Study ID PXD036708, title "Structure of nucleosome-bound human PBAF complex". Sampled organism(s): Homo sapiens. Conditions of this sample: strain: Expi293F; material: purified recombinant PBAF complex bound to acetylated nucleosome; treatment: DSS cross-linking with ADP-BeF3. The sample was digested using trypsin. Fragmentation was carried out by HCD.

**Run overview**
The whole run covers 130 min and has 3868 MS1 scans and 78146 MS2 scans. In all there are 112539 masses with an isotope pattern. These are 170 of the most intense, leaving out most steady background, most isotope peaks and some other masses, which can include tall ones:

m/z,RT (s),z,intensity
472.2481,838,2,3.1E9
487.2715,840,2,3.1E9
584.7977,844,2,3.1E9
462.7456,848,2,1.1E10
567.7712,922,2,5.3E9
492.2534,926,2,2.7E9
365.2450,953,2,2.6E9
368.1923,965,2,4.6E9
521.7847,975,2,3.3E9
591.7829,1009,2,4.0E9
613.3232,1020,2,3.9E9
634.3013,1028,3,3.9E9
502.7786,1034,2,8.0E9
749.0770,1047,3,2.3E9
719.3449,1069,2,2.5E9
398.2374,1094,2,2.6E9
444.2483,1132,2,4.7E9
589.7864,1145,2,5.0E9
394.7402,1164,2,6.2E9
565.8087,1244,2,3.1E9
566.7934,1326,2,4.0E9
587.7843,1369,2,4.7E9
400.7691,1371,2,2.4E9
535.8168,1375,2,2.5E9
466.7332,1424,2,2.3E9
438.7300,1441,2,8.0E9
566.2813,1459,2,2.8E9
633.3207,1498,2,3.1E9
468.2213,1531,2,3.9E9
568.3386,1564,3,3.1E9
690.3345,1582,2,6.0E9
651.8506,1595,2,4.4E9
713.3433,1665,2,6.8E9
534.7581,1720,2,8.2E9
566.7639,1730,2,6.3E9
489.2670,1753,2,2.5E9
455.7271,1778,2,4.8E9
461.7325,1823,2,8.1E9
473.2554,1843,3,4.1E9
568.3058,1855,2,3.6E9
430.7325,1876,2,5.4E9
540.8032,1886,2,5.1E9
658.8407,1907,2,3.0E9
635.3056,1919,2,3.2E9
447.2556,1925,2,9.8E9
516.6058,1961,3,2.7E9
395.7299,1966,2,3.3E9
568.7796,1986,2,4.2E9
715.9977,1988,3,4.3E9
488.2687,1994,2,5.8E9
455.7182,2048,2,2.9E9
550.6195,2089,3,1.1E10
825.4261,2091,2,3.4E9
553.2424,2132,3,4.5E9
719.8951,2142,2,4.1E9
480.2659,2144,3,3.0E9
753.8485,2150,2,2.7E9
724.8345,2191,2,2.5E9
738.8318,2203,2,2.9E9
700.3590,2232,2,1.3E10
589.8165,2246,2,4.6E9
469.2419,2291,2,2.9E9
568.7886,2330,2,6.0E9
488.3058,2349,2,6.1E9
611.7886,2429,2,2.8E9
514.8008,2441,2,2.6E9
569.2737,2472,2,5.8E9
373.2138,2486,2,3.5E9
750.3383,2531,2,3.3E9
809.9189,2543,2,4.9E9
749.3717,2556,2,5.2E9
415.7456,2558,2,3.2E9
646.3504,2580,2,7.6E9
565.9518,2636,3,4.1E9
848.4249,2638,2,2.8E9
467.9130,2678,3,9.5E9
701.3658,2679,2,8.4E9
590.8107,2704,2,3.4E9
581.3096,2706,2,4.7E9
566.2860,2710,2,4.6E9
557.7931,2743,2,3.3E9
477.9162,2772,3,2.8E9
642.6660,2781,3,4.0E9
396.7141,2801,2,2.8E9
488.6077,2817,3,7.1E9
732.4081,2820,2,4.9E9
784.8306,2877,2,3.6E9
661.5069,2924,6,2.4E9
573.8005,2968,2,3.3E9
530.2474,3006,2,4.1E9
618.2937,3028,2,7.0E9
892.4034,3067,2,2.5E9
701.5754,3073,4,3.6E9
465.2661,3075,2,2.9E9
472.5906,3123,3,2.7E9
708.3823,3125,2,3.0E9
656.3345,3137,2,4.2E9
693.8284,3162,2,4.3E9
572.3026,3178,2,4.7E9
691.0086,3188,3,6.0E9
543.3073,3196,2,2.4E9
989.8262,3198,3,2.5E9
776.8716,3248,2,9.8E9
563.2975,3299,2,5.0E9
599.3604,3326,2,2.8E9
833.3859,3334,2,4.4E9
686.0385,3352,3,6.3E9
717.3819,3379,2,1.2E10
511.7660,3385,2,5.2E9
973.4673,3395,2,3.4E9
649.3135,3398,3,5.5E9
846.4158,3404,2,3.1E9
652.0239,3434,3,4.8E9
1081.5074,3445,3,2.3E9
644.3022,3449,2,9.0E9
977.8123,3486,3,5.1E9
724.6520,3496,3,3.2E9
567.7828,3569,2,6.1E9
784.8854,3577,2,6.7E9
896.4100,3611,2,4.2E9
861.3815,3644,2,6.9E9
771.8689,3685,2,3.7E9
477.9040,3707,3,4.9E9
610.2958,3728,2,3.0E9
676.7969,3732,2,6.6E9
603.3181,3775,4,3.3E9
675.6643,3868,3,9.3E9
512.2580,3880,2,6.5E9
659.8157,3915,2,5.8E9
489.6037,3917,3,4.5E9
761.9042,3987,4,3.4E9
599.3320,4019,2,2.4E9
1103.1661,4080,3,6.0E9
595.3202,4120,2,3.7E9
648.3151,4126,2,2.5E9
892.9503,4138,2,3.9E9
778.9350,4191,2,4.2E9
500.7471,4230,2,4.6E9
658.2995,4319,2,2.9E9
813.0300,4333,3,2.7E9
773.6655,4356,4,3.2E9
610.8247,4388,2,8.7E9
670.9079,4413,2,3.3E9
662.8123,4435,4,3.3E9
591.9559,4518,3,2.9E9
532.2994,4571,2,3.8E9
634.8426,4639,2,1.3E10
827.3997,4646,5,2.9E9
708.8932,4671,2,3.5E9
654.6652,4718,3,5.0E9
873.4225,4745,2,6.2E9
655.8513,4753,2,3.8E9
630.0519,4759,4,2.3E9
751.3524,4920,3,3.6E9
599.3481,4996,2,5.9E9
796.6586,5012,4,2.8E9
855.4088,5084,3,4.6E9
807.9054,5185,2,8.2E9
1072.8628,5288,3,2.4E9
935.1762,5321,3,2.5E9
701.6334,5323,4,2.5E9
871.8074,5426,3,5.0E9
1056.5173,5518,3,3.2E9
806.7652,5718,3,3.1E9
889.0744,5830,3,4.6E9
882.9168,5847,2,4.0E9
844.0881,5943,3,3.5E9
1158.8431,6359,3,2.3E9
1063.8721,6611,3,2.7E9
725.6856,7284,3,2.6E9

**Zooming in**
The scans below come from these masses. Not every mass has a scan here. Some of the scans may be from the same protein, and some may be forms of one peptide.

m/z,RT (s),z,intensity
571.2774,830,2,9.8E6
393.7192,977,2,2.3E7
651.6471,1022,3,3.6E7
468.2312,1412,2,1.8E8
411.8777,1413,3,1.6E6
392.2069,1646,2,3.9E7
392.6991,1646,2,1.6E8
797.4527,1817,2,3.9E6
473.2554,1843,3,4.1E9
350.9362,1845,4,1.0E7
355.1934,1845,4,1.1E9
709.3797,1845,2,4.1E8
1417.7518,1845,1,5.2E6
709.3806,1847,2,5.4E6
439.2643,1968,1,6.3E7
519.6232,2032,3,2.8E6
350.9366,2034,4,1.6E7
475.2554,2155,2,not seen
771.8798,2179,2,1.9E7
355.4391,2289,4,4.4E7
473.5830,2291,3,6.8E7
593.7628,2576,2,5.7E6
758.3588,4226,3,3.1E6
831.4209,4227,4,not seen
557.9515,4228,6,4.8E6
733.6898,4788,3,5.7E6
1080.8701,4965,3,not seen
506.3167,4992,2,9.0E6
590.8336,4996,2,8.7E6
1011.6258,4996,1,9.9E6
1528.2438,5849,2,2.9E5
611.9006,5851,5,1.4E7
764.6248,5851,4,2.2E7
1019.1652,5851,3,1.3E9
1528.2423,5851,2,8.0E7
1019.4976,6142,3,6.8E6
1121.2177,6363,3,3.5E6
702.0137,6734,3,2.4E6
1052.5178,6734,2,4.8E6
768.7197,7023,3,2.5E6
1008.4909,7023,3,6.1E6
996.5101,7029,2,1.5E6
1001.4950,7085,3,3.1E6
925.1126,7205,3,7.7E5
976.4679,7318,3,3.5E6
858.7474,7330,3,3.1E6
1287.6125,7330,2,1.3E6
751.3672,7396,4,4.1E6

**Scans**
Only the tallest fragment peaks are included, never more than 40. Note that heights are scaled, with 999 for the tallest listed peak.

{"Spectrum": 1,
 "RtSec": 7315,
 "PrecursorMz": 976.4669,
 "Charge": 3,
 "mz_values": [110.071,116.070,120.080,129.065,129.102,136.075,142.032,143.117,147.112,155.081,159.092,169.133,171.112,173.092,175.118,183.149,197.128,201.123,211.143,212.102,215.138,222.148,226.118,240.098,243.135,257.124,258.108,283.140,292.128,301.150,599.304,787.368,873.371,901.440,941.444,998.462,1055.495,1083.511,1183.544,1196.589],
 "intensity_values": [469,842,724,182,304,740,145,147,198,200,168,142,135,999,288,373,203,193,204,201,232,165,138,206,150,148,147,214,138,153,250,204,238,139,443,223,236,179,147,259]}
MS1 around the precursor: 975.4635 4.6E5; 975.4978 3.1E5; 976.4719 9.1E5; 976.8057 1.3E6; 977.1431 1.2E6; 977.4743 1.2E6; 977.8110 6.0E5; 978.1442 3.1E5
ID: ELEQVC(cam)NPIISGLYQGAGGPGPGGFGAQGP
Chance of being right: 0.90
Protein: Heat shock 70 kDa protein 1A (HSPA1A, P0DMV8)
Peak labels: 173.092 y2; 116.070 y1; 136.075 Imm-Y; 120.080 Imm-F; 941.444 y11; 183.149 internal PI-CO; 1196.589 b10; 599.304 b5; 873.371 b7; 1055.495 y13; 215.138 a2; 998.462 y12; 283.140 y3-H2O; 240.098 internal EQ-H2O; 211.143 internal PI; 787.368 y9; 212.102 internal NP; 155.081 y2-H2O; 201.123 internal IS; 129.065 internal GA; 1083.511 b9; 301.150 y3; 243.135 b2; 257.124 internal QGA; 258.108 internal EQ; 143.117 internal GL-CO; 1183.544 y15; 292.128 internal YQ; 171.112 internal GL

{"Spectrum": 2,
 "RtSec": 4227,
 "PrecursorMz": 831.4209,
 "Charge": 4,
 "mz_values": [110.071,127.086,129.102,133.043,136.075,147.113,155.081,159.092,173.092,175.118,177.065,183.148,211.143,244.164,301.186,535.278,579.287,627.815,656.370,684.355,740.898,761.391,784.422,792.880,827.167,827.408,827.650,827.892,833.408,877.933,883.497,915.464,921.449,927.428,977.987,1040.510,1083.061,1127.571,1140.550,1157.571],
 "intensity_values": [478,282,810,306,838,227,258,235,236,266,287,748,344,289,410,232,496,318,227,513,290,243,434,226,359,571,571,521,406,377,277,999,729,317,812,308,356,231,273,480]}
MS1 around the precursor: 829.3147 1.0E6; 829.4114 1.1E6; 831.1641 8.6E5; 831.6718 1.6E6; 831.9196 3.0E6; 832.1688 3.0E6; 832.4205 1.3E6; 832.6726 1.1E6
ID: unidentified

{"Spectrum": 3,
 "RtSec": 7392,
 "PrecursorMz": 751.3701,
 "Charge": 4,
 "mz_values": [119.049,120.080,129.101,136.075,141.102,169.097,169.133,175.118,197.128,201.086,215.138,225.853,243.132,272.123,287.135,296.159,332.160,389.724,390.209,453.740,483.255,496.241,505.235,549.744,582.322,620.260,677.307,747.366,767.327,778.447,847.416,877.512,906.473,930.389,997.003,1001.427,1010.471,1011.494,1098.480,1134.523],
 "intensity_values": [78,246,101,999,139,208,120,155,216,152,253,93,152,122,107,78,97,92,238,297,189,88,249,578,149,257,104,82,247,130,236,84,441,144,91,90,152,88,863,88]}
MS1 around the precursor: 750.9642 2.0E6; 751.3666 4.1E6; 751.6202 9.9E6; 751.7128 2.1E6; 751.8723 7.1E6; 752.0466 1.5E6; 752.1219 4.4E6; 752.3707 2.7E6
ID: EIAEAYLGYPVTNAVITVPAYFN(deam)DSQR
Chance of being right: 0.90
Protein: Heat shock 70 kDa protein 1A (HSPA1A, P0DMV8)
Peak labels: 136.075 Imm-Y; 1098.480 y9; 549.744 y9²⁺; 620.260 y5; 215.138 a2; 505.235 y4; 767.327 y6; 120.080 Imm-F; 390.209 y3; 847.416 b8; 197.128 internal PV; 169.097 internal PA; 483.255 internal PVTNA; 175.118 y1; 201.086 internal AE; 243.132 b2; 1010.471 b9; 582.322 internal PVTNAV; 930.389 y7; 141.102 internal PA-CO; 272.123 internal AEA; 169.133 internal PV-CO; 287.135 internal TNA; 677.307 b6; 332.160 internal PAY; 997.003 y18²⁺; 1001.427 y8; 496.241 b5-H2O; 747.366 y13-NH3²⁺; 296.159 b3-H2O

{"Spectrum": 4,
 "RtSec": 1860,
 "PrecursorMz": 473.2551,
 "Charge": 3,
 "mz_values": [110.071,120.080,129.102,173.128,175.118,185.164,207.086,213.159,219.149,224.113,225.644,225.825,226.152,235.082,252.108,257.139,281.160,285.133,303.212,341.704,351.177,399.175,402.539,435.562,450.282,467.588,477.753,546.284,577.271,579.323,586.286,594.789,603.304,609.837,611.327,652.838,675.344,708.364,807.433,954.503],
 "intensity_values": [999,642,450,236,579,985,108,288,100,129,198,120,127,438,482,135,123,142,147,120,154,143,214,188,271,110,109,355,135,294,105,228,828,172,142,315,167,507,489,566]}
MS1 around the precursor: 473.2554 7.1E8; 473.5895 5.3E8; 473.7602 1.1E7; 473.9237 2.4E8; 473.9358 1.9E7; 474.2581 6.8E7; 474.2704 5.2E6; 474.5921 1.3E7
ID: LVNHFVEEFKR
Chance of being right: 0.99
Protein: Heat shock 70 kDa protein 1A (HSPA1A, P0DMV8)
Peak labels: 110.071 Imm-H; 185.164 a2; 603.304 y9²⁺; 120.080 Imm-F; 175.118 y1; 954.503 y7; 708.364 y5; 807.433 y6; 252.108 internal NH; 546.284 y8²⁺; 652.838 y10²⁺; 579.323 y4; 213.159 b2; 450.282 y3; 594.789 y9-NH3²⁺; 402.539 y9³⁺; 225.644 y3²⁺; 435.562 y10³⁺; 351.177 internal VNH; 303.212 y2; 399.175 internal NHF; 611.327 b5; 285.133 internal HF; 257.139 internal HF-CO; 224.113 internal NH-CO; 281.160 y4-H2O²⁺; 477.753 y7²⁺

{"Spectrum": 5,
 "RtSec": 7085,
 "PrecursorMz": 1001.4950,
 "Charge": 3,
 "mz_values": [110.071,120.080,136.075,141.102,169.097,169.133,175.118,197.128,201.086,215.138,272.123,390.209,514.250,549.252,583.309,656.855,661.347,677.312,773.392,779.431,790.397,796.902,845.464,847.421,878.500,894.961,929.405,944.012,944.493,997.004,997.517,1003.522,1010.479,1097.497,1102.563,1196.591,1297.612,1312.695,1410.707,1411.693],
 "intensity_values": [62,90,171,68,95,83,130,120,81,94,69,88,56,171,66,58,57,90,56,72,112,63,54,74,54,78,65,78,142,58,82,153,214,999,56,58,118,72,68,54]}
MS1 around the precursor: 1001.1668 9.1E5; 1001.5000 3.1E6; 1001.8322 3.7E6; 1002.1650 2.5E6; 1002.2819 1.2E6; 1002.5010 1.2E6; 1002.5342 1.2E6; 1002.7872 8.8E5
The same neutral mass as scan 3, in a different charge state, but 5 min earlier. A modification may sit on another residue here, which would move the fragments between the two sites. The peaks in common include scan 3's b6, b8, b9, y1, y3 and y18²⁺.
ID: EIAEAYLGYPVTN(deam)AVITVPAYFNDSQR
Chance of being right: 0.80
Protein: Heat shock 70 kDa protein 1A (HSPA1A, P0DMV8), if the peptide is right
Peak labels: 1097.497 y9; 1010.479 b9; 549.252 y9²⁺; 136.075 Imm-Y; 175.118 y1; 197.128 internal PV; 1297.612 y11; 790.397 b7; 169.097 internal PA; 215.138 a2; 120.080 Imm-F; 677.312 b6; 390.209 y3; 169.133 internal PV-CO; 201.086 internal AE; 847.421 b8; 272.123 internal AEA; 141.102 internal PA-CO; 1410.707 y12; 583.309 internal PVTN(deam)AV; 929.405 y7; 997.004 y18²⁺; 514.250 b5

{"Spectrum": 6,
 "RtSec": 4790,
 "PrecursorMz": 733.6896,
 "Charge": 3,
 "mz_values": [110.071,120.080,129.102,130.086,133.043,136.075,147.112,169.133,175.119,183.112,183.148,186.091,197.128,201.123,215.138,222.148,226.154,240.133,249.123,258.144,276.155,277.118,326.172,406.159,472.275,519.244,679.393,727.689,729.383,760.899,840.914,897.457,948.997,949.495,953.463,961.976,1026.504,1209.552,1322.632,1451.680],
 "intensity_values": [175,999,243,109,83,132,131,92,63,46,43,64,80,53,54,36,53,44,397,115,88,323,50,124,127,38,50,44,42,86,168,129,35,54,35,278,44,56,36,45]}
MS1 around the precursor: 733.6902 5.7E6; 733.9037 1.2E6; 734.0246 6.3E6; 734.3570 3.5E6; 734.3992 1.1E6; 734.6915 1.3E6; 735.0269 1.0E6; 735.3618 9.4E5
ID: FEELC(cam)SDLFRSTLEPVEK
Chance of being right: 0.90
Protein: Heat shock 70 kDa protein 1A (HSPA1A, P0DMV8) (or a close relative)
Peak labels: 120.080 Imm-F; 249.123 a2; 277.118 b2; 961.976 y16²⁺; 129.102 y1-H2O; 840.914 y14²⁺; 147.112 y1; 897.457 y15²⁺; 472.275 y4; 406.159 b3; 258.144 y2-H2O; 130.086 y1-NH3; 169.133 internal PV-CO; 276.155 y2; 760.899 y13²⁺; 133.043 Imm-C(cam); 197.128 internal PV; 215.138 internal TL; 326.172 internal EPV; 1026.504 y17²⁺; 727.689 precursor-H2O³⁺; 519.244 b4

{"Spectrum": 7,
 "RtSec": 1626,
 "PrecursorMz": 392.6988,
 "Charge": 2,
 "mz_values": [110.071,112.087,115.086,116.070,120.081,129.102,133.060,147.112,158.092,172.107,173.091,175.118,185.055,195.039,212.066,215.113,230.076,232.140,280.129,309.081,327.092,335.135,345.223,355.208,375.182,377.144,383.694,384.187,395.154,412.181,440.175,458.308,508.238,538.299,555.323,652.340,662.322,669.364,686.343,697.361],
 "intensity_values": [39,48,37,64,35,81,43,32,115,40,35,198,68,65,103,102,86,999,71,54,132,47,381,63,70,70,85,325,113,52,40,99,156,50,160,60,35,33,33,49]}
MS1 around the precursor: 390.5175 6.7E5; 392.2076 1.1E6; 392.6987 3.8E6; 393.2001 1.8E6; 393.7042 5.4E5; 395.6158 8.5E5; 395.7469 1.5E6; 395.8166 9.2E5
ID: DNN(-nh3)LLGR
Chance of being right: 0.75
Protein: Heat shock 70 kDa protein 1A (HSPA1A, P0DMV8) (or a close relative), if the peptide is right
Peak labels: 232.140 y2; 345.223 y3; 384.187 precursor-NH3²⁺; 175.118 y1; 555.323 y5; 327.092 b3; 158.092 y1-NH3; 212.066 b2-H2O; 215.113 y2-NH3; 458.308 y4; 230.076 b2; 383.694 precursor-H2O²⁺; 652.340 y6-NH3; 309.081 b3-H2O; 412.181 a4; 538.299 y5-NH3; 112.087 Imm-R-NH3; 440.175 b4; 669.364 y6

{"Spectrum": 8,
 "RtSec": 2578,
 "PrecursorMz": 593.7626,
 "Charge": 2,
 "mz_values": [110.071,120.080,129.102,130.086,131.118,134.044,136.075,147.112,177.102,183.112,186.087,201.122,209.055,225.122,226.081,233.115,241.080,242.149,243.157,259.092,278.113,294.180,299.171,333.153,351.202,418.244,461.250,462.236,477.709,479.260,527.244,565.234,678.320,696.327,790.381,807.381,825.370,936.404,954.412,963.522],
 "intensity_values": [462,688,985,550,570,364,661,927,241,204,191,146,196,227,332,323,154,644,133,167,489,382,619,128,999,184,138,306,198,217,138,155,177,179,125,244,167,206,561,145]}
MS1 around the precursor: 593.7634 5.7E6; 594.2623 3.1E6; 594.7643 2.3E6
ID: GGSGSGPT(-h2o)IEEVD
Chance of being right: 0.15
Other possibilities: GGS(-h2o)GSGPTIEEVD (0.10); GGSGS(-h2o)GPTIEEVD (0.10)
The doubt is over which residue is modified.
Protein: Heat shock 70 kDa protein 1A (HSPA1A, P0DMV8), if the peptide is right
Peak labels for the leading candidate: 954.412 b11; 134.044 y1; 233.115 y2; 936.404 b11-H2O; 696.327 b9; 678.320 b9-H2O; 825.370 b10; 565.234 b8-H2O

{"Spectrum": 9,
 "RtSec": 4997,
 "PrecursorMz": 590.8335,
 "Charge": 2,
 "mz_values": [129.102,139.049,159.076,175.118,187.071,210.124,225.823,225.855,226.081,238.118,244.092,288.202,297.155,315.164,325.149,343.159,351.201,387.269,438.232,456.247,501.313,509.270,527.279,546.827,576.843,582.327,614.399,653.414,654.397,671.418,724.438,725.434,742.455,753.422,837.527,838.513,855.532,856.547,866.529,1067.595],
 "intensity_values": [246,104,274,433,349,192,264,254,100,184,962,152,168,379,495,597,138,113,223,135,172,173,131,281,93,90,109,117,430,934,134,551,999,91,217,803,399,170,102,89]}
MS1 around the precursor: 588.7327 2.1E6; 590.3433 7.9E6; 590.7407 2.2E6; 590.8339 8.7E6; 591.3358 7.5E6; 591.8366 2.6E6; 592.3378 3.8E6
ID: no peptide assigned

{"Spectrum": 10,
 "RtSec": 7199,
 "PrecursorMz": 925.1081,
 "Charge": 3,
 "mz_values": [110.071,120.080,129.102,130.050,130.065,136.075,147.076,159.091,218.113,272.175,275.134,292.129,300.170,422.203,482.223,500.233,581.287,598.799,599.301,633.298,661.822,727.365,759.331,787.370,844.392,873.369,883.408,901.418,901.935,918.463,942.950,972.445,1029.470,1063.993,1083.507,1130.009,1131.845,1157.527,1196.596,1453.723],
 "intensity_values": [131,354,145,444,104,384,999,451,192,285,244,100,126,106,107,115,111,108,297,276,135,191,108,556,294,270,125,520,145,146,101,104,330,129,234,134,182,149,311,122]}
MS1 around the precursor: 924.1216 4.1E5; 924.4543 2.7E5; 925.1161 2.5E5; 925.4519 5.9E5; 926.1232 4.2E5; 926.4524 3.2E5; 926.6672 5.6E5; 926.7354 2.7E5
Compared with scan 1, this peptide measures about 154.08 Da lighter. Recurring here: that scan's b5, b7, b9 and b10. Moved by the same mass: scan 1's y3 to 147.076 (y1 here), y9 to 633.298 (y7 here), y11 to 787.370 (y9 here), y12 to 844.392 (y10 here), y13 to 901.418 (y11 here).
ID: ELEQVC(cam)NPIISGLYQGAGGPGPGGFGAQ
Chance of being right: 0.99
Protein: Heat shock 70 kDa protein 1A (HSPA1A, P0DMV8)
Peak labels: 147.076 y1; 787.370 y9; 901.418 y11; 130.050 y1-NH3; 136.075 Imm-Y; 120.080 Imm-F; 1029.470 y13; 1196.596 b10; 599.301 b5; 844.392 y10; 633.298 y7; 873.369 b7; 275.134 y3; 1083.507 b9; 218.113 y2; 1157.527 y14; 1453.723 b13; 500.233 b4; 581.287 b5-H2O; 759.331 b6; 482.223 b4-H2O; 422.203 y4; 972.445 y12; 292.129 internal YQ

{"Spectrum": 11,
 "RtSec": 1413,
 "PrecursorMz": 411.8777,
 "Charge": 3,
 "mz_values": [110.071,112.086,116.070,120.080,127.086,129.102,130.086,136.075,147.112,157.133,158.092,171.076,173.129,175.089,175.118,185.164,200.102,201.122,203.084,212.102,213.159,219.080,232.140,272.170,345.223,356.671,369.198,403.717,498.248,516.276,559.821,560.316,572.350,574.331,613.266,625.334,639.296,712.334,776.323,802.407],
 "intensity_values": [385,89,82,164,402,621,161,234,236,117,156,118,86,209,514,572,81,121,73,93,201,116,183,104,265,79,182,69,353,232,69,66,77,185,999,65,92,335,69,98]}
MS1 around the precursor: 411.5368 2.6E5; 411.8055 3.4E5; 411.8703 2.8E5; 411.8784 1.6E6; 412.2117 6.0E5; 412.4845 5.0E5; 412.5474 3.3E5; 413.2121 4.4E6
ID: AMTKDN(deam)NLLGR
Chance of being right: 0.90
Other possibilities: AMTKDNN(deam)LLGR (0.05)
The doubt is over which residue is modified.
Protein: Heat shock 70 kDa protein 1A (HSPA1A, P0DMV8) (or a close relative)
Peak labels for the leading candidate: 175.118 y1; 345.223 y3; 516.276 y9²⁺; 175.089 a2; 232.140 y2; 158.092 y1-NH3; 802.407 y7; 112.086 Imm-R-NH3; 572.350 y5; 203.084 b2; 776.323 b7

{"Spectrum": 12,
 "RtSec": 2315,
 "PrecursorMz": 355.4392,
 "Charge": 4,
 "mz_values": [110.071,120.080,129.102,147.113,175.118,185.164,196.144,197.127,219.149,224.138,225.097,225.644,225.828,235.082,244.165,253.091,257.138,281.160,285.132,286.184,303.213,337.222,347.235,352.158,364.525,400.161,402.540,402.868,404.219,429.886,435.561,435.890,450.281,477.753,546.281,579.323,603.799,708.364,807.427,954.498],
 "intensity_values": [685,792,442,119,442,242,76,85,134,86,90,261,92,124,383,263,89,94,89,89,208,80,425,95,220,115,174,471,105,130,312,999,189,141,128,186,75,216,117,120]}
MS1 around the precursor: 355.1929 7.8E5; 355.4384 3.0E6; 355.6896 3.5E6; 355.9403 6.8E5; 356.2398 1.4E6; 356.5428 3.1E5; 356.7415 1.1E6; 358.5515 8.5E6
Relative to scan 4, this peptide measures about 0.98 Da heavier. Shared peaks include that scan's y3, y3²⁺, y4, y5, y6, y7, y7²⁺ and y8²⁺. Moved by the same mass, divided by the ion's charge: scan 4's y9²⁺ to 603.799, y9³⁺ to 402.868, y10³⁺ to 435.890.
ID: LVN(deam)HFVEEFKR
Chance of being right: 0.98
Protein: Heat shock 70 kDa protein 1A (HSPA1A, P0DMV8)
Peak labels: 435.890 y10³⁺; 120.080 Imm-F; 110.071 Imm-H; 402.868 y9³⁺; 175.118 y1; 253.091 internal N(deam)H; 225.644 y3²⁺; 185.164 a2; 364.525 y8³⁺; 708.364 y5; 303.213 y2; 450.281 y3; 579.323 y4; 477.753 y7²⁺; 546.281 y8²⁺; 954.498 y7; 807.427 y6; 400.161 internal N(deam)HF; 404.219 y6²⁺; 352.158 internal VN(deam)H; 281.160 y4-H2O²⁺; 225.097 internal N(deam)H-CO; 257.138 internal HF-CO; 286.184 y2-NH3; 285.132 internal HF; 603.799 y9²⁺

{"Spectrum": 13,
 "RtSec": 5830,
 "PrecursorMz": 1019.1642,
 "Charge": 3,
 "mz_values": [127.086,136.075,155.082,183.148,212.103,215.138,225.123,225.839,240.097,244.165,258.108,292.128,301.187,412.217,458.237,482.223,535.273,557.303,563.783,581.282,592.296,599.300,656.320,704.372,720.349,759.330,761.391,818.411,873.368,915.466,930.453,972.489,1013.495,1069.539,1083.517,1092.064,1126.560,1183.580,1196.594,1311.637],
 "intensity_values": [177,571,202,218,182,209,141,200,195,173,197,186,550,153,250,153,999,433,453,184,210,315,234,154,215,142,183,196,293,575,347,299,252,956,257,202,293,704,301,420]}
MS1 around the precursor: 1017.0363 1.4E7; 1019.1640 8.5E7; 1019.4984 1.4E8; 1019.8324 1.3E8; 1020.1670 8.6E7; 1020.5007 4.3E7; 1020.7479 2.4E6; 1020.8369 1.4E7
Relative to scan 1, this peptide measures about 128.09 Da heavier. Shared peaks include that scan's b5, b7, b9 and b10. Moved by the same mass: that scan's y1 to 244.165 (y2 here), y2 to 301.187 (y3 here), y9 to 915.466 (y10 here), y11 to 1069.539 (y12 here), y12 to 1126.560 (y13 here).
ID: ELEQVC(cam)NPIISGLYQGAGGPGPGGFGAQGPK
Chance of being right: 0.99
Protein: Heat shock 70 kDa protein 1A (HSPA1A, P0DMV8)
Peak labels: 535.273 y12²⁺; 1069.539 y12; 1183.580 y14; 915.466 y10; 136.075 Imm-Y; 301.187 y3; 563.783 y13²⁺; 557.303 y6; 1311.637 y16; 930.453 y21²⁺; 599.300 b5; 1196.594 b10; 972.489 y11; 1126.560 y13; 873.368 b7; 1083.517 b9; 1013.495 precursor-NH3³⁺; 458.237 y10²⁺; 656.320 y16²⁺; 720.349 y17²⁺; 592.296 y14²⁺; 215.138 a2; 155.082 internal GP; 1092.064 y24²⁺; 258.108 internal EQ; 818.411 y9; 240.097 internal EQ-H2O; 292.128 internal YQ; 761.391 y8; 212.103 internal NP; 127.086 internal GP-CO; 244.165 y2; 704.372 y7; 412.217 y4-NH3; 482.223 b4-H2O; 759.330 b6; 225.123 b2-H2O

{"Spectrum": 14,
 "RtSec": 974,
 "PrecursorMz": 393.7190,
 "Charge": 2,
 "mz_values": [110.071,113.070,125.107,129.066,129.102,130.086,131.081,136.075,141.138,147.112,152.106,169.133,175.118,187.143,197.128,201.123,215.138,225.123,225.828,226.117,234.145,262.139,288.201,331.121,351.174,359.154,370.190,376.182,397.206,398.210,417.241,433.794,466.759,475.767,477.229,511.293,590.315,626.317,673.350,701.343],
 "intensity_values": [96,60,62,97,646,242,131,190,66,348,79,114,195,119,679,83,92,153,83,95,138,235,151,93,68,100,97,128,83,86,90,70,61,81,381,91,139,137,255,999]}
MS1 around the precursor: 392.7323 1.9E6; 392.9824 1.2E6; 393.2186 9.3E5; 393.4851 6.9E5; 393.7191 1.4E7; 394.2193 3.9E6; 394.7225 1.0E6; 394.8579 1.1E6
ID: IT(-h2o)ITNDK
Chance of being right: 0.90
Protein: Heat shock 70 kDa protein 1A (HSPA1A, P0DMV8) (or a close relative)
Peak labels: 197.128 b2; 129.102 y1-H2O; 477.229 y4; 147.112 y1; 673.350 y6; 130.086 y1-NH3; 262.139 y2; 590.315 y5; 376.182 y3; 169.133 a2; 359.154 y3-NH3; 331.121 internal TND

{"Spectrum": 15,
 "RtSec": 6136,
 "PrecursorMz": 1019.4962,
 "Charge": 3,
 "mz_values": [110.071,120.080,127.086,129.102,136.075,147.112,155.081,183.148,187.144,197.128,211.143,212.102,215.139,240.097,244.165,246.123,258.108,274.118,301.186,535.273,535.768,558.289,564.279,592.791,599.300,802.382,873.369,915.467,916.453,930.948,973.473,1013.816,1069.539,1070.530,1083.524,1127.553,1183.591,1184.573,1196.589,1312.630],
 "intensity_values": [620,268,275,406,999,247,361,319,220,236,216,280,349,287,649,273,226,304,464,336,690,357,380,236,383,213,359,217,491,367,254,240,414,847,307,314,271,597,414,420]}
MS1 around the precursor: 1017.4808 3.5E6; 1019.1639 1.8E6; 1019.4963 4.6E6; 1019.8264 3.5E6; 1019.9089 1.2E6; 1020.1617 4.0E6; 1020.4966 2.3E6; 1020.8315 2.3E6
Compared with scan 13, this peptide measures about 1.00 Da heavier. Shared peaks include that scan's b5, b7, b9, b10, y2 and y3. Shifted by that mass, divided by the ion's charge: that scan's y6 to 558.289, y10 to 916.453, y11 to 973.473, y12 to 1070.530, y12²⁺ to 535.768.
ID: ELEQVC(cam)NPIISGLYQGAGGPGPGGFGAQ(deam)GPK
Chance of being right: 0.95
Protein: Heat shock 70 kDa protein 1A (HSPA1A, P0DMV8)
Peak labels: 136.075 Imm-Y; 1070.530 y12; 535.768 y12²⁺; 244.165 y2; 1184.573 y14; 916.453 y10; 301.186 y3; 1312.630 y16; 1196.589 b10; 129.102 y1-H2O; 599.300 b5; 564.279 y13²⁺; 930.948 y21²⁺; 155.081 internal GP; 873.369 b7; 558.289 y6; 215.139 a2; 183.148 internal PI-CO; 1127.553 y13; 1083.524 b9; 240.097 internal EQ-H2O; 212.102 internal NP; 127.086 internal GP-CO; 120.080 Imm-F; 973.473 y11; 147.112 y1; 1013.816 precursor-NH3³⁺; 592.791 y14²⁺; 258.108 internal EQ; 211.143 internal PI; 802.382 y18²⁺

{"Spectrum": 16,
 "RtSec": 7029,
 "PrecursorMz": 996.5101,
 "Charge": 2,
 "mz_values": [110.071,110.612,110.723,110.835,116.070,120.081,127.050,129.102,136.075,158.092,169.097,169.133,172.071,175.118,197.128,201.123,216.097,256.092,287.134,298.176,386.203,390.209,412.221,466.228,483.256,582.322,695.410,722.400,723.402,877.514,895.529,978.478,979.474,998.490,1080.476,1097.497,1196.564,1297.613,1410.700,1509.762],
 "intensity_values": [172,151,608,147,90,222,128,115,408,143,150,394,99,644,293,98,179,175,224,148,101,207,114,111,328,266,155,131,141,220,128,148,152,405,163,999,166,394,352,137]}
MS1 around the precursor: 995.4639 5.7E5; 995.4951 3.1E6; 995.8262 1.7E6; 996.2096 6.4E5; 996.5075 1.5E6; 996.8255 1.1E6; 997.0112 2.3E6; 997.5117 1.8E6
ID: PVTNAVITVPAYFNDSQR
Chance of being right: 0.99
Protein: Heat shock 70 kDa protein 1A (HSPA1A, P0DMV8) (or a close relative)
Peak labels: 1097.497 y9; 175.118 y1; 136.075 Imm-Y; 169.133 a2; 1297.613 y11; 1410.700 y12; 483.256 b5; 197.128 b2; 582.322 b6; 287.134 internal TNA; 120.081 Imm-F; 877.514 b9-H2O; 390.209 y3; 216.097 internal TN; 1196.564 y10; 1080.476 y9-NH3; 695.410 b7; 169.097 internal PA; 298.176 b3; 158.092 y1-NH3; 1509.762 y13; 895.529 b9; 412.221 b4; 466.228 b5-NH3; 386.203 internal VTNA; 201.123 internal VT

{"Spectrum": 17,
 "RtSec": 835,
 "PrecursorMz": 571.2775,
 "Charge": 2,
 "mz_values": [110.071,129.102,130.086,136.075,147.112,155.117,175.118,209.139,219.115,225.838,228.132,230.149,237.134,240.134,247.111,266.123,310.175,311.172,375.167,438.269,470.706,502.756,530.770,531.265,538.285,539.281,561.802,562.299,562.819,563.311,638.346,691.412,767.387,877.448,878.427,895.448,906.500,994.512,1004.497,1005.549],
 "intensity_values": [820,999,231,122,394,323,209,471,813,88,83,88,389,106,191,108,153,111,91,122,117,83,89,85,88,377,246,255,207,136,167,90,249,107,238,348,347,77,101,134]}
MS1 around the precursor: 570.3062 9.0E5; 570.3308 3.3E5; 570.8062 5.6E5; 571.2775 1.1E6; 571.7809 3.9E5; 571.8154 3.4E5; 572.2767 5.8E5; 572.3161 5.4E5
ID: M(ox)VQEAEKYK
Chance of being right: 0.99
Protein: Heat shock 70 kDa protein 1A (HSPA1A, P0DMV8) (or a close relative)
Peak labels: 129.102 y1-H2O; 219.115 a2; 147.112 y1; 539.281 precursor-CH4SO²⁺; 895.448 y7; 767.387 y6; 878.427 y7-NH3; 130.086 y1-NH3; 247.111 b2; 638.346 y5; 310.175 y2; 438.269 y3; 136.075 Imm-Y; 311.172 b3-CH4SO; 877.448 y7-H2O; 375.167 b3; 994.512 y8

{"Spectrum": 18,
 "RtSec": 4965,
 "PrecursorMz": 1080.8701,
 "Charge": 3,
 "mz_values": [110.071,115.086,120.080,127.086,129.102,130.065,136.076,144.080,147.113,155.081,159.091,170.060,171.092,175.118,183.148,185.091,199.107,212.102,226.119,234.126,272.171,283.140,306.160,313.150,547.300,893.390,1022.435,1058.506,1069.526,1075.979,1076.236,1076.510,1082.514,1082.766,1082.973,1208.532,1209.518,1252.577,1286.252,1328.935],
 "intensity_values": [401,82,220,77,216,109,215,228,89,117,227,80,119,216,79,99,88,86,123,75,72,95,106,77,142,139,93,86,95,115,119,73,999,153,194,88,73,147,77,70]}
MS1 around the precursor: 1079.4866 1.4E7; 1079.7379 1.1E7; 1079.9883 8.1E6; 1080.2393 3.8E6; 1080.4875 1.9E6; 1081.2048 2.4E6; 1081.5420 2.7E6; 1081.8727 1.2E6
ID: KE(cam)LEQVC(cam)NPIISGLYQGAGGPGPGGFGAQGPK
Chance of being right: 0.10
Other possibilities: KELE(cam)QVC(cam)NPIISGLYQGAGGPGPGGFGAQGPK (0.10)
The doubt is over which residue is modified.
Protein: Heat shock 70 kDa protein 1A (HSPA1A, P0DMV8), if the peptide is right
Peak labels for the leading candidate: 120.080 Imm-F; 129.102 y1-H2O; 136.076 Imm-Y; 1069.526 y12; 147.113 y1; 1058.506 b8

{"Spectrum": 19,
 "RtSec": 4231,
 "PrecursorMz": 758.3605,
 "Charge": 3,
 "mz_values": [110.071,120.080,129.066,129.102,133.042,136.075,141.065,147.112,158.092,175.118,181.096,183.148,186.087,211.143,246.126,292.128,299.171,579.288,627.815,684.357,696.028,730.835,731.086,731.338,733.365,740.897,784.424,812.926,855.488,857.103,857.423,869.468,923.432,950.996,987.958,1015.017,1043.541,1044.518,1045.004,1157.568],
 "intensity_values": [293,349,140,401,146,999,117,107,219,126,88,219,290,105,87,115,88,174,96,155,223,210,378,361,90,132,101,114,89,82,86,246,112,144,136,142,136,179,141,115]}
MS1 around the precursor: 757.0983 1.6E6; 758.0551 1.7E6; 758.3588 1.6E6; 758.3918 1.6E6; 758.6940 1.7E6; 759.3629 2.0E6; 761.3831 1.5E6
ID: NALESYAFNMK(cam)SAVEDEGLK
Chance of being right: 0.15
Other possibilities: NALESYAFNM(cam)KSAVEDEGLK (0.10)
The doubt is over which residue is modified.
Protein: Heat shock 70 kDa protein 1A (HSPA1A, P0DMV8), if the peptide is right
Peak labels for the leading candidate: 136.075 Imm-Y; 129.102 y1-H2O; 731.338 b7-H2O; 120.080 Imm-F; 186.087 b2; 158.092 a2; 987.958 y17²⁺; 923.432 y16²⁺; 147.112 y1; 299.171 b3

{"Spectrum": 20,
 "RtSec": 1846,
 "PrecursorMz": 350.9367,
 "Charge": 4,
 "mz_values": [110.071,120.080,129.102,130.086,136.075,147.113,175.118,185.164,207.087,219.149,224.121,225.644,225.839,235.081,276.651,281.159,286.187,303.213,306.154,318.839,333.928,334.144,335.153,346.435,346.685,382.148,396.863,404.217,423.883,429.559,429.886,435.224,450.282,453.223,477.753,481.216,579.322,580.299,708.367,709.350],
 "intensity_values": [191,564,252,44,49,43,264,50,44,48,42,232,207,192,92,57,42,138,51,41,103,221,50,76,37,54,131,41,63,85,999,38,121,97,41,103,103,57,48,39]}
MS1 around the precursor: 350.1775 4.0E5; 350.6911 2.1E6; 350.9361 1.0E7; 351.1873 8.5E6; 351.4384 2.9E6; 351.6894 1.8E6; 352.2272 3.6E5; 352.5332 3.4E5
Compared with scan 4, the neutral mass is about 17.03 Da lighter. Recurring here: scan 4's y1, y2, y3, y3²⁺, y4, y5 and y7²⁺. Shifted by that mass, divided by the ion's charge: scan 4's y9³⁺ to 396.863, y10³⁺ to 429.886.
ID: LVN(-nh3)HFVEEFKR
Chance of being right: 0.70
Protein: Heat shock 70 kDa protein 1A (HSPA1A, P0DMV8), if the peptide is right
Peak labels: 429.886 y10³⁺; 120.080 Imm-F; 175.118 y1; 225.644 y3²⁺; 235.081 internal N(-nh3)H; 110.071 Imm-H; 303.213 y2; 396.863 y9³⁺; 450.282 y3; 579.322 y4; 481.216 internal VN(-nh3)HF; 346.435 precursor-H2O⁴⁺; 281.159 y4-H2O²⁺; 382.148 internal N(-nh3)HF; 185.164 a2; 708.367 y5; 207.087 internal N(-nh3)H-CO; 224.121 b4²⁺; 286.187 y2-NH3; 477.753 y7²⁺; 318.839 y7³⁺; 404.217 y6²⁺; 346.685 precursor-NH3⁴⁺

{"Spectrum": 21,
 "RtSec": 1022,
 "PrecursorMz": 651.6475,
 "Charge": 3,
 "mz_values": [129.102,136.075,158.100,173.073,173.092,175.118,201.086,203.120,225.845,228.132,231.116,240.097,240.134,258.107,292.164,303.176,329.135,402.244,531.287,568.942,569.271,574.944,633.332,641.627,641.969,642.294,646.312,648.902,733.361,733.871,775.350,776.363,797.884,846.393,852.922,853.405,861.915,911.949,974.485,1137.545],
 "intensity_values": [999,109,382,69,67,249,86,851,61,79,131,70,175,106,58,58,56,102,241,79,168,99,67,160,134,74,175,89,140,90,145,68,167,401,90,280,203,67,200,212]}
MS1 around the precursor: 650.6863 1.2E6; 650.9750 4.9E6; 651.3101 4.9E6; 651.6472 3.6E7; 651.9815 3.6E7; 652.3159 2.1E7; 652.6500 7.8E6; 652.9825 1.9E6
ID: MVQEAEKYKAEDEVQR
Chance of being right: 0.99
Protein: Heat shock 70 kDa protein 1A (HSPA1A, P0DMV8)
Peak labels: 203.120 a2; 846.393 y7; 853.405 y14-NH3²⁺; 175.118 y1; 531.287 y4; 1137.545 y9; 861.915 y14²⁺; 974.485 y8; 646.312 y5; 569.271 y9²⁺; 797.884 y13²⁺; 775.350 y6; 733.361 y12²⁺; 231.116 b2; 136.075 Imm-Y; 258.107 internal QE; 402.244 y3; 574.944 y14³⁺; 201.086 internal EA; 228.132 internal VQ; 240.097 internal QE-H2O; 173.092 internal EA-CO; 633.332 y10²⁺; 303.176 y2; 292.164 internal KY

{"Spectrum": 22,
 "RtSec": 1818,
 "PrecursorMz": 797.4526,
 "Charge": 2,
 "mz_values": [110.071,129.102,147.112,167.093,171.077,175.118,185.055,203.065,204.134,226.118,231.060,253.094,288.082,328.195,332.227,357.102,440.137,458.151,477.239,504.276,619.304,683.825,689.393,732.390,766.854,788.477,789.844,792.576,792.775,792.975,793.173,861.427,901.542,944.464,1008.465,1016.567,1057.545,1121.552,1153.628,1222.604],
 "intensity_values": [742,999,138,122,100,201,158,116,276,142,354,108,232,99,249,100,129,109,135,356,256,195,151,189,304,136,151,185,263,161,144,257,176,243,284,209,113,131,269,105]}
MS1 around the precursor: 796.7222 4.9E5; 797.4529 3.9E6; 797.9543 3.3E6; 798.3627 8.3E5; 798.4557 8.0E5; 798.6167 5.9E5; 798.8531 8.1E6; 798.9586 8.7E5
ID: KAQIHDLVLVGGSTR
Chance of being right: 0.99
Protein: Heat shock 70 kDa protein 1A (HSPA1A, P0DMV8)
Peak labels: 110.071 Imm-H; 1153.628 y11; 1016.567 y10; 175.118 y1; 901.542 y9; 689.393 y7; 477.239 y5; 328.195 b3

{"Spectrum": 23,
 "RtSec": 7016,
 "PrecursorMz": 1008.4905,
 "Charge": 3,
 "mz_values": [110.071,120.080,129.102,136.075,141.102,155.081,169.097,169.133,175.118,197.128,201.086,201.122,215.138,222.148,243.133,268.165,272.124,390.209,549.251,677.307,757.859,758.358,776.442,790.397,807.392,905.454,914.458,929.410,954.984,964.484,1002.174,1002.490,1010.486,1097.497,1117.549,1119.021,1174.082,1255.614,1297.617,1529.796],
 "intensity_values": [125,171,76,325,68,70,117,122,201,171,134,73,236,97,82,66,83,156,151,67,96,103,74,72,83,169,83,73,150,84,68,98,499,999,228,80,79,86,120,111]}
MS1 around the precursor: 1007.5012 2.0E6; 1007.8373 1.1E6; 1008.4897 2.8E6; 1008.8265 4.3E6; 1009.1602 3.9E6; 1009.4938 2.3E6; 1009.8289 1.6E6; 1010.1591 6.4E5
ID: no confident match

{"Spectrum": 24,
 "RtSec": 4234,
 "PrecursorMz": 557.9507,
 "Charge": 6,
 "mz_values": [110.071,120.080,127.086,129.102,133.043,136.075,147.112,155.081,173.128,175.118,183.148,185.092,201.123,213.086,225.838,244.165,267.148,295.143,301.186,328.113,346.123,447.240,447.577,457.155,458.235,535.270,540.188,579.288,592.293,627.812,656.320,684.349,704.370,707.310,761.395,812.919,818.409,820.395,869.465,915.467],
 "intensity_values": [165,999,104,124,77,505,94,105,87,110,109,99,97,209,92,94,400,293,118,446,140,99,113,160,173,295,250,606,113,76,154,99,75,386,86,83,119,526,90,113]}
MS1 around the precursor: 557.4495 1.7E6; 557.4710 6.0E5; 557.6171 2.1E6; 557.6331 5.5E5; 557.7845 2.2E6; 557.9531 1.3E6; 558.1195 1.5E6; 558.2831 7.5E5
ID: RKELEQVC(cam)NPIISGLYQ(deam)GAGGPGPGGFGAQGPK as its M+2 isotope
Chance of being right: 0.60
Other possibilities: RKELEQVC(cam)NPIISGLYQGAGGPGPGGFGAQGPK as its M+3 isotope (0.30)
The 1 Da shift has two readings: isotope or deamidation.
Protein: Heat shock 70 kDa protein 1A (HSPA1A, P0DMV8)
Peak labels for the leading candidate: 120.080 Imm-F; 579.288 b9²⁺; 136.075 Imm-Y; 535.270 y12²⁺; 458.235 y10²⁺; 656.320 y16²⁺; 129.102 y1-H2O; 818.409 y9; 301.186 y3; 915.467 y10; 592.293 y14²⁺; 155.081 internal GP; 127.086 internal GP-CO; 684.349 b11²⁺; 201.123 internal IS; 147.112 y1; 244.165 y2; 869.465 b15²⁺; 173.128 internal IS-CO; 761.395 y8; 812.919 b14²⁺; 133.043 Imm-C(cam); 627.812 b10²⁺; 704.370 y7

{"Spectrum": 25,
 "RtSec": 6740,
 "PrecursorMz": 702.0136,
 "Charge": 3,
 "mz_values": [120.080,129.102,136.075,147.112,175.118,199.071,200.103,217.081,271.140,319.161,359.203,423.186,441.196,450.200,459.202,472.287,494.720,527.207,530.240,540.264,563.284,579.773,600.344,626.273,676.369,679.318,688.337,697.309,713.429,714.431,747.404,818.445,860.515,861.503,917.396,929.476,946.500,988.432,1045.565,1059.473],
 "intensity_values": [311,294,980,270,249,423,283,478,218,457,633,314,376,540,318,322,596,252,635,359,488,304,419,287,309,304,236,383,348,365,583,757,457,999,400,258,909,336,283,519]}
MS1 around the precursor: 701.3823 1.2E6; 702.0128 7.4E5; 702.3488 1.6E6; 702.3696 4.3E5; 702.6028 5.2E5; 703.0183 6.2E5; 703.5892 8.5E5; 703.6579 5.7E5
ID: NPDEAVAYGAAVQAAILMGDK
Chance of being right: 0.95
Protein: Heat shock 70 kDa protein 1A (HSPA1A, P0DMV8) (or a close relative)
Peak labels: 136.075 Imm-Y; 946.500 y9; 818.445 y8; 747.404 y7; 450.200 y4; 1059.473 b11; 563.284 y5; 319.161 y3; 917.396 b9; 697.309 b7; 988.432 b10; 676.369 y6; 129.102 y1-H2O; 626.273 b6; 1045.565 y10; 200.103 internal QA; 147.112 y1; 929.476 y9-NH3; 527.207 b5; 271.140 internal QAA

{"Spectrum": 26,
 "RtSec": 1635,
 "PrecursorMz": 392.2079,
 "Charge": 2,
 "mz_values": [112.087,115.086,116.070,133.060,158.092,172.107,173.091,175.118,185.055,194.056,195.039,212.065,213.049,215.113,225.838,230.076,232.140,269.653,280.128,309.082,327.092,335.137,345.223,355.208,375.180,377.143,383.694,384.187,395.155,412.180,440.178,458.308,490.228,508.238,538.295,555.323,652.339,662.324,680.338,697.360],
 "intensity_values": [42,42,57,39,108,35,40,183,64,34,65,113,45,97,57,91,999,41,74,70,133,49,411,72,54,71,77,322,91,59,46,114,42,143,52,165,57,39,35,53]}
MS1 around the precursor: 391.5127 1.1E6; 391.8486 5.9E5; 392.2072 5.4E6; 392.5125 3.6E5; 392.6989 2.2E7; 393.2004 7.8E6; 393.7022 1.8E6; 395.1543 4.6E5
Relative to scan 11, the neutral mass is about 450.21 Da lighter. Shared peaks include scan 11's y1, y2 and y3.
ID: D(-h2o)NNLLGR
Chance of being right: 0.90
Protein: Heat shock 70 kDa protein 1A (HSPA1A, P0DMV8) (or a close relative)
Peak labels: 232.140 y2; 345.223 y3; 175.118 y1; 555.323 y5-NH3; 458.308 y4; 212.065 b2; 158.092 y1-NH3; 215.113 y2-NH3; 383.694 precursor-NH3²⁺; 309.082 b3-NH3; 195.039 b2-NH3; 112.087 Imm-R-NH3; 194.056 b2-H2O

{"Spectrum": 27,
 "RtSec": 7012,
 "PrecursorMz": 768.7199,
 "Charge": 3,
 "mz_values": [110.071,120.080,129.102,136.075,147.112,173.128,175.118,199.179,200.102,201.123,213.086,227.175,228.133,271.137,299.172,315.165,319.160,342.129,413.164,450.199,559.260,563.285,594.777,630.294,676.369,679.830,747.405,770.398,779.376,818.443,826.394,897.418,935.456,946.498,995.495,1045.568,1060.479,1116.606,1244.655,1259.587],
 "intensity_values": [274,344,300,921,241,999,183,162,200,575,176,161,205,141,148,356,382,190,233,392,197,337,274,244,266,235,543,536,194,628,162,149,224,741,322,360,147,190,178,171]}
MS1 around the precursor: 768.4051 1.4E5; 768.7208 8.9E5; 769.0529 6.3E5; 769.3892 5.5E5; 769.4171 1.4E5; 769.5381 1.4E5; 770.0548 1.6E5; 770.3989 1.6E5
Relative to scan 25, the neutral mass is about 200.12 Da heavier. Recurring here: scan 25's y3, y4, y5, y6, y7, y8, y9 and y10. Shifted by that mass: scan 25's b6 to 826.394 (b8 here), b11 to 1259.587 (b13 here).
ID: SINPDEAVAYGAAVQAAILMGDK
Chance of being right: 0.99
Protein: Heat shock 70 kDa protein 1A (HSPA1A, P0DMV8) (or a close relative)
Peak labels: 173.128 a2; 136.075 Imm-Y; 946.498 y9; 818.443 y8; 201.123 b2; 747.405 y7; 450.199 y4; 319.160 y3; 1045.568 y10; 315.165 b3; 563.285 y5; 995.495 y20²⁺; 129.102 y1-H2O; 676.369 y6; 147.112 y1; 413.164 internal PDEA; 228.133 internal IN; 200.102 internal QA; 342.129 internal PDE; 1116.606 y11; 1244.655 y13; 213.086 internal PD; 1259.587 b13; 199.179 internal IL-CO; 826.394 b8; 227.175 internal IL; 299.172 internal AVQ; 271.137 internal QAA

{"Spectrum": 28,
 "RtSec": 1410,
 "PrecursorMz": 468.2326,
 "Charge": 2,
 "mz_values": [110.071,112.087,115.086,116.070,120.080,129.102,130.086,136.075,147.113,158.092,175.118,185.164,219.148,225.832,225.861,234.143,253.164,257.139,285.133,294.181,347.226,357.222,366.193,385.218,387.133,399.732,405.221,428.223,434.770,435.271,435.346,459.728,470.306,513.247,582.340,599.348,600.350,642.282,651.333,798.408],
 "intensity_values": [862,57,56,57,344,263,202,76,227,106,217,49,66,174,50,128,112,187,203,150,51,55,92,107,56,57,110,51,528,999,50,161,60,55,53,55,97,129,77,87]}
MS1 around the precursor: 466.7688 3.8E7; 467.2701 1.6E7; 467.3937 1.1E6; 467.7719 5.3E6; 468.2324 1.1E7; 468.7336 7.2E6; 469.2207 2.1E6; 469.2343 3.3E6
ID: HFVEEFK
Chance of being right: 0.98
Protein: Heat shock 70 kDa protein 1A (HSPA1A, P0DMV8) (or a close relative)
Peak labels: 110.071 Imm-H; 120.080 Imm-F; 129.102 y1-H2O; 147.113 y1; 285.133 b2; 130.086 y1-NH3; 257.139 a2; 459.728 precursor-NH3²⁺; 294.181 y2; 642.282 b5; 405.221 y3-H2O; 366.193 b3-H2O; 798.408 y6; 651.333 y5; 513.247 b4

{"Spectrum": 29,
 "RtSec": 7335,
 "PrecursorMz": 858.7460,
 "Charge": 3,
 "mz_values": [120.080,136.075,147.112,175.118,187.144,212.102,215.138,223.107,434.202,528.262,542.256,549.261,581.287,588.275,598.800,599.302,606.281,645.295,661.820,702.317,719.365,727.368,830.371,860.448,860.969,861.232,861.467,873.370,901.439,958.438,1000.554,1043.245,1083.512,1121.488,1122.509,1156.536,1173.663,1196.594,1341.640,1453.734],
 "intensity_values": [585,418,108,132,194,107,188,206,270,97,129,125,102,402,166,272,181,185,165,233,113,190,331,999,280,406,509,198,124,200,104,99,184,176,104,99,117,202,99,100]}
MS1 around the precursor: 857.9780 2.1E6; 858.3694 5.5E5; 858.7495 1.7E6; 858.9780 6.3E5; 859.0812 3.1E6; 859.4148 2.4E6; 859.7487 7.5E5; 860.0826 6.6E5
Relative to scan 10, the neutral mass is about 199.09 Da lighter. The peaks in common include scan 10's b5, b7, b9, b10 and b13. Shifted by that mass: that scan's y7 to 434.202 (y5 here), y9 to 588.275 (y7 here), y10 to 645.295 (y8 here), y11 to 702.317 (y9 here), y13 to 830.371 (y11 here).
ID: ELEQVC(cam)NPIISGLYQGAGGPGPGGFG
Chance of being right: 0.90
Protein: Heat shock 70 kDa protein 1A (HSPA1A, P0DMV8)
Peak labels: 120.080 Imm-F; 136.075 Imm-Y; 588.275 y7; 830.371 y11; 599.302 b5; 434.202 y5; 702.317 y9; 223.107 y2; 1196.594 b10; 958.438 y12; 873.370 b7; 215.138 a2; 645.295 y8; 1083.512 b9; 1121.488 y13; 212.102 internal NP; 581.287 b5-H2O; 1453.734 b13

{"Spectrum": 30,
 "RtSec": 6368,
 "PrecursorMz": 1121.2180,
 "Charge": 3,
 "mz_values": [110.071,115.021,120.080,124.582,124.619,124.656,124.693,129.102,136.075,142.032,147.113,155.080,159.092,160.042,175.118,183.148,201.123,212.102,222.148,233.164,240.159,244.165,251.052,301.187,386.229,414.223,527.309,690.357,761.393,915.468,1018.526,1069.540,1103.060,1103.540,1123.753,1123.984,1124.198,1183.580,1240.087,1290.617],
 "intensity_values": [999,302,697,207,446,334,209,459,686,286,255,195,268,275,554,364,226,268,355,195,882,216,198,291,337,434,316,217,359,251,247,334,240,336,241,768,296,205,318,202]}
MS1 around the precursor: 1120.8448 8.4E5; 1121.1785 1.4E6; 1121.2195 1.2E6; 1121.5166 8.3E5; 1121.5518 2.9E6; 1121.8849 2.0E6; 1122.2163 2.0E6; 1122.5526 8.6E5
ID: no reliable match

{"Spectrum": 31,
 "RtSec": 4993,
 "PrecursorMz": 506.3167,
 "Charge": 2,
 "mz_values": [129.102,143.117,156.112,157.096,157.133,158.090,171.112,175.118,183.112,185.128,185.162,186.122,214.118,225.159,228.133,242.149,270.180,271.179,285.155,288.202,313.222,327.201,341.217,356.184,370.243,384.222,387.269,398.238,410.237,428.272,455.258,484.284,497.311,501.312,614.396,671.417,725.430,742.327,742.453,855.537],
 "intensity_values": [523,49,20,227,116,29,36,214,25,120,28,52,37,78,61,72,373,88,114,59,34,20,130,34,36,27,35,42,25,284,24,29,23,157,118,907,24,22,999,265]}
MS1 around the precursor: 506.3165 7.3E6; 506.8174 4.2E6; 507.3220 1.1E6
ID: GVIAGLNVLR
Chance of being right: 0.99
Protein: Heat shock 70 kDa protein 1A (HSPA1A, P0DMV8) (or a close relative)
Peak labels: 742.453 y7; 671.417 y6; 129.102 a2; 270.180 b3; 428.272 y8²⁺; 855.537 y8; 157.096 b2; 175.118 y1; 501.312 y4; 341.217 b4; 185.128 internal IA; 614.396 y5; 157.133 internal IA-CO; 285.155 internal GLN; 242.149 internal IAG; 228.133 internal LN; 288.202 y2; 186.122 internal NV-CO; 143.117 internal GL-CO; 398.238 b5; 214.118 internal NV; 171.112 internal GL; 370.243 y3-NH3; 387.269 y3; 313.222 a4; 484.284 y4-NH3; 158.090 y1-NH3; 384.222 internal GLNV; 725.430 y7-NH3; 497.311 precursor-H2O²⁺; 327.201 internal LNV

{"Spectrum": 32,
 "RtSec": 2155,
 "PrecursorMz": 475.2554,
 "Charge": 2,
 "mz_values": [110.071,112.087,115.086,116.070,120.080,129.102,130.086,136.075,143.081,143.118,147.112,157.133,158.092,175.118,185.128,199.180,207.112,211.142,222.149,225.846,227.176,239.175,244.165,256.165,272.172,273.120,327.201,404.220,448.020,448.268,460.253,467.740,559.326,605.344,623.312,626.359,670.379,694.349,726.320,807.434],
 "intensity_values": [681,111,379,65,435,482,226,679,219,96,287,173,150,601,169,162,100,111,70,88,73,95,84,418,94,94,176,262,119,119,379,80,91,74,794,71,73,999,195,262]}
ID: AAIAYGLDR
Chance of being right: 0.99
Protein: Heat shock 70 kDa protein 1A (HSPA1A, P0DMV8) (or a close relative)
Peak labels: 694.349 y6; 623.312 y5; 136.075 Imm-Y; 175.118 y1; 256.165 b3; 115.086 a2; 460.253 y4; 404.220 y7²⁺; 807.434 y7; 143.081 b2; 327.201 b4; 157.133 internal AI-CO; 185.128 internal AI; 158.092 y1-NH3; 112.087 Imm-R-NH3; 273.120 y2-NH3

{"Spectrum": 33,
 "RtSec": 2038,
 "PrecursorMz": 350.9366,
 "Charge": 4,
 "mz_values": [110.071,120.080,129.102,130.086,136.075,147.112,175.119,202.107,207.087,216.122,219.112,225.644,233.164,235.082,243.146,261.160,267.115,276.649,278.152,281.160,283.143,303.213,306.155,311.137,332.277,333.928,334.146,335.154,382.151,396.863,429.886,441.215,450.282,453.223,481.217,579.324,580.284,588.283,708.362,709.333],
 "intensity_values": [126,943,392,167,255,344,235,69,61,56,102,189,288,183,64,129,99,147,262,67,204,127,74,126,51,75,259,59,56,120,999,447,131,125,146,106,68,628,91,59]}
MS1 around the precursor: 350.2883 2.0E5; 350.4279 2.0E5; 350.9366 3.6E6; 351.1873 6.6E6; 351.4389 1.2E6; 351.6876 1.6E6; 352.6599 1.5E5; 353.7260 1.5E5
Against scan 4, this peptide measures about 17.03 Da lighter. Shared peaks include scan 4's y1, y2, y3, y3²⁺, y4 and y5. Shifted by that mass, divided by the ion's charge: scan 4's y9³⁺ to 396.863, y10³⁺ to 429.886.
ID: LVN(-nh3)HFVEEFKR
Chance of being right: 0.70
Protein: Heat shock 70 kDa protein 1A (HSPA1A, P0DMV8), if the peptide is right
Peak labels: 429.886 y10³⁺; 120.080 Imm-F; 175.119 y1; 225.644 y3²⁺; 481.217 internal VN(-nh3)HF; 450.282 y3; 303.213 y2; 110.071 Imm-H; 396.863 y9³⁺; 579.324 y4; 708.362 y5; 281.160 y4-H2O²⁺; 382.151 internal N(-nh3)HF

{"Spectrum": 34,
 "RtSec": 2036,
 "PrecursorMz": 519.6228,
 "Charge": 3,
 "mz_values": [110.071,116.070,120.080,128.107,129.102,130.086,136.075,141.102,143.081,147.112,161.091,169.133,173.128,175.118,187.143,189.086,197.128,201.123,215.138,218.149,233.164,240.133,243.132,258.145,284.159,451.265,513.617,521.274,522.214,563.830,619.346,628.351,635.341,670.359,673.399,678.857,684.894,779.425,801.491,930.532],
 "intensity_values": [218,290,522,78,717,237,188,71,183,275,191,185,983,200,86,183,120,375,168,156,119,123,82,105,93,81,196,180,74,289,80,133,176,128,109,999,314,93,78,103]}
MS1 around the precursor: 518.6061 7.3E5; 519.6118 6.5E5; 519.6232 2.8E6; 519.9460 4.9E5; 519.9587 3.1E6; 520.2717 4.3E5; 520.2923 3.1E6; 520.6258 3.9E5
ID: STLEPVEKALRDAK
Chance of being right: 0.99
Protein: Heat shock 70 kDa protein 1A (HSPA1A, P0DMV8) (or a close relative)
Peak labels: 129.102 y1-H2O; 201.123 y2-NH3; 684.894 y12²⁺; 563.830 y10²⁺; 147.112 y1; 130.086 y1-NH3; 513.617 precursor-H2O³⁺; 161.091 a2; 189.086 b2; 218.149 y2; 628.351 y11²⁺; 670.359 b12²⁺; 673.399 y6; 930.532 y8; 284.159 b3-H2O; 619.346 y11-H2O²⁺; 801.491 y7

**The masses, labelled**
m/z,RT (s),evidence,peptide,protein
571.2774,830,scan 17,M(ox)VQEAEKYK,HSPA1A (or a close relative)
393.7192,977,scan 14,IT(-h2o)ITNDK,HSPA1A (or a close relative)
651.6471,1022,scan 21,MVQEAEKYKAEDEVQR,HSPA1A
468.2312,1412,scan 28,HFVEEFK,HSPA1A (or a close relative)
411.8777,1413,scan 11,AMTKDN(deam)NLLGR (site uncertain),HSPA1A (or a close relative)
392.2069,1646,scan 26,D(-h2o)NNLLGR,HSPA1A (or a close relative)
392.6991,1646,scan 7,DNN(-nh3)LLGR (uncertain),"HSPA1A (or a close relative), if the peptide is right"
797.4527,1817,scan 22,KAQIHDLVLVGGSTR,HSPA1A
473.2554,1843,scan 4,LVNHFVEEFKR,HSPA1A
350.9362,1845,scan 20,LVN(-nh3)HFVEEFKR (uncertain),"HSPA1A, if the peptide is right"
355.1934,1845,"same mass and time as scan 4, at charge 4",LVNHFVEEFKR,HSPA1A
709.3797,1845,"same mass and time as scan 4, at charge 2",LVNHFVEEFKR,HSPA1A
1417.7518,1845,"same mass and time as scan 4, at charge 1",LVNHFVEEFKR,HSPA1A
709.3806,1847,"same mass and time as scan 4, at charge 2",LVNHFVEEFKR,HSPA1A
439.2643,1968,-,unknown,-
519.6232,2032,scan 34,STLEPVEKALRDAK,HSPA1A (or a close relative)
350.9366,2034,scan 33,LVN(-nh3)HFVEEFKR (uncertain),"HSPA1A, if the peptide is right"
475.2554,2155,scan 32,AAIAYGLDR,HSPA1A (or a close relative)
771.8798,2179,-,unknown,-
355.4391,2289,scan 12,LVN(deam)HFVEEFKR,HSPA1A
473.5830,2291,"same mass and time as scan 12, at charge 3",LVN(deam)HFVEEFKR,HSPA1A
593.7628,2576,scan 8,GGSGSGPT(-h2o)IEEVD (only a guess),"HSPA1A, if the peptide is right"
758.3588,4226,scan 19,NALESYAFNMK(cam)SAVEDEGLK (only a guess),"HSPA1A, if the peptide is right"
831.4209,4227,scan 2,unknown,-
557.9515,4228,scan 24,RKELEQVC(cam)NPIISGLYQ(deam)GAGGPGPGGFGAQGPK as its M+2 isotope (uncertain),HSPA1A
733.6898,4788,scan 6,FEELC(cam)SDLFRSTLEPVEK,HSPA1A (or a close relative)
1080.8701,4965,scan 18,KE(cam)LEQVC(cam)NPIISGLYQGAGGPGPGGFGAQGPK (only a guess),"HSPA1A, if the peptide is right"
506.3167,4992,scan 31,GVIAGLNVLR,HSPA1A (or a close relative)
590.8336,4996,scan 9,unknown,-
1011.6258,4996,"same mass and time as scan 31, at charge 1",GVIAGLNVLR,HSPA1A (or a close relative)
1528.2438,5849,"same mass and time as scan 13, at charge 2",ELEQVC(cam)NPIISGLYQGAGGPGPGGFGAQGPK,HSPA1A
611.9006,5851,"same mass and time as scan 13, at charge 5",ELEQVC(cam)NPIISGLYQGAGGPGPGGFGAQGPK,HSPA1A
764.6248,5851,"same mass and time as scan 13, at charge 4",ELEQVC(cam)NPIISGLYQGAGGPGPGGFGAQGPK,HSPA1A
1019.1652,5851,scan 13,ELEQVC(cam)NPIISGLYQGAGGPGPGGFGAQGPK,HSPA1A
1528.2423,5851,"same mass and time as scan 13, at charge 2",ELEQVC(cam)NPIISGLYQGAGGPGPGGFGAQGPK,HSPA1A
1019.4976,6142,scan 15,ELEQVC(cam)NPIISGLYQGAGGPGPGGFGAQ(deam)GPK,HSPA1A
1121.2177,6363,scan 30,unknown,-
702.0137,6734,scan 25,NPDEAVAYGAAVQAAILMGDK,HSPA1A (or a close relative)
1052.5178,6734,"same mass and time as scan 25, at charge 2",NPDEAVAYGAAVQAAILMGDK,HSPA1A (or a close relative)
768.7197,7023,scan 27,SINPDEAVAYGAAVQAAILMGDK,HSPA1A (or a close relative)
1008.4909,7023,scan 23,unknown,-
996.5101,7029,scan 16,PVTNAVITVPAYFNDSQR,HSPA1A (or a close relative)
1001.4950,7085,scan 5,EIAEAYLGYPVTN(deam)AVITVPAYFNDSQR (uncertain),"HSPA1A, if the peptide is right"
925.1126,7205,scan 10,ELEQVC(cam)NPIISGLYQGAGGPGPGGFGAQ,HSPA1A
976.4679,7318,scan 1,ELEQVC(cam)NPIISGLYQGAGGPGPGGFGAQGP,HSPA1A
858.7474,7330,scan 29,ELEQVC(cam)NPIISGLYQGAGGPGPGGFG,HSPA1A
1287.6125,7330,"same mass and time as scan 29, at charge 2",ELEQVC(cam)NPIISGLYQGAGGPGPGGFG,HSPA1A
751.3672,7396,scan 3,EIAEAYLGYPVTNAVITVPAYFN(deam)DSQR,HSPA1A

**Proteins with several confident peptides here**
- Scans 1, 3, 4, 6, 10, 11, 12, 13, 14, 15, 16, 17, 21, 22, 24, 25, 26, 27, 28, 29, 31, 32 and 34: 21 peptides of Heat shock 70 kDa protein 1A (HSPA1A, P0DMV8). These scans cover residues 129-155, 162-171, 179-187, 237-247, 302-325, 328-342, 362-384, 448-458, 501-507, 518-533 and 596-628 of its 641 residues. 12 of the peptides could also come from a close relative. Scans 5, 7, 8, 18, 19, 20 and 33 may belong here too.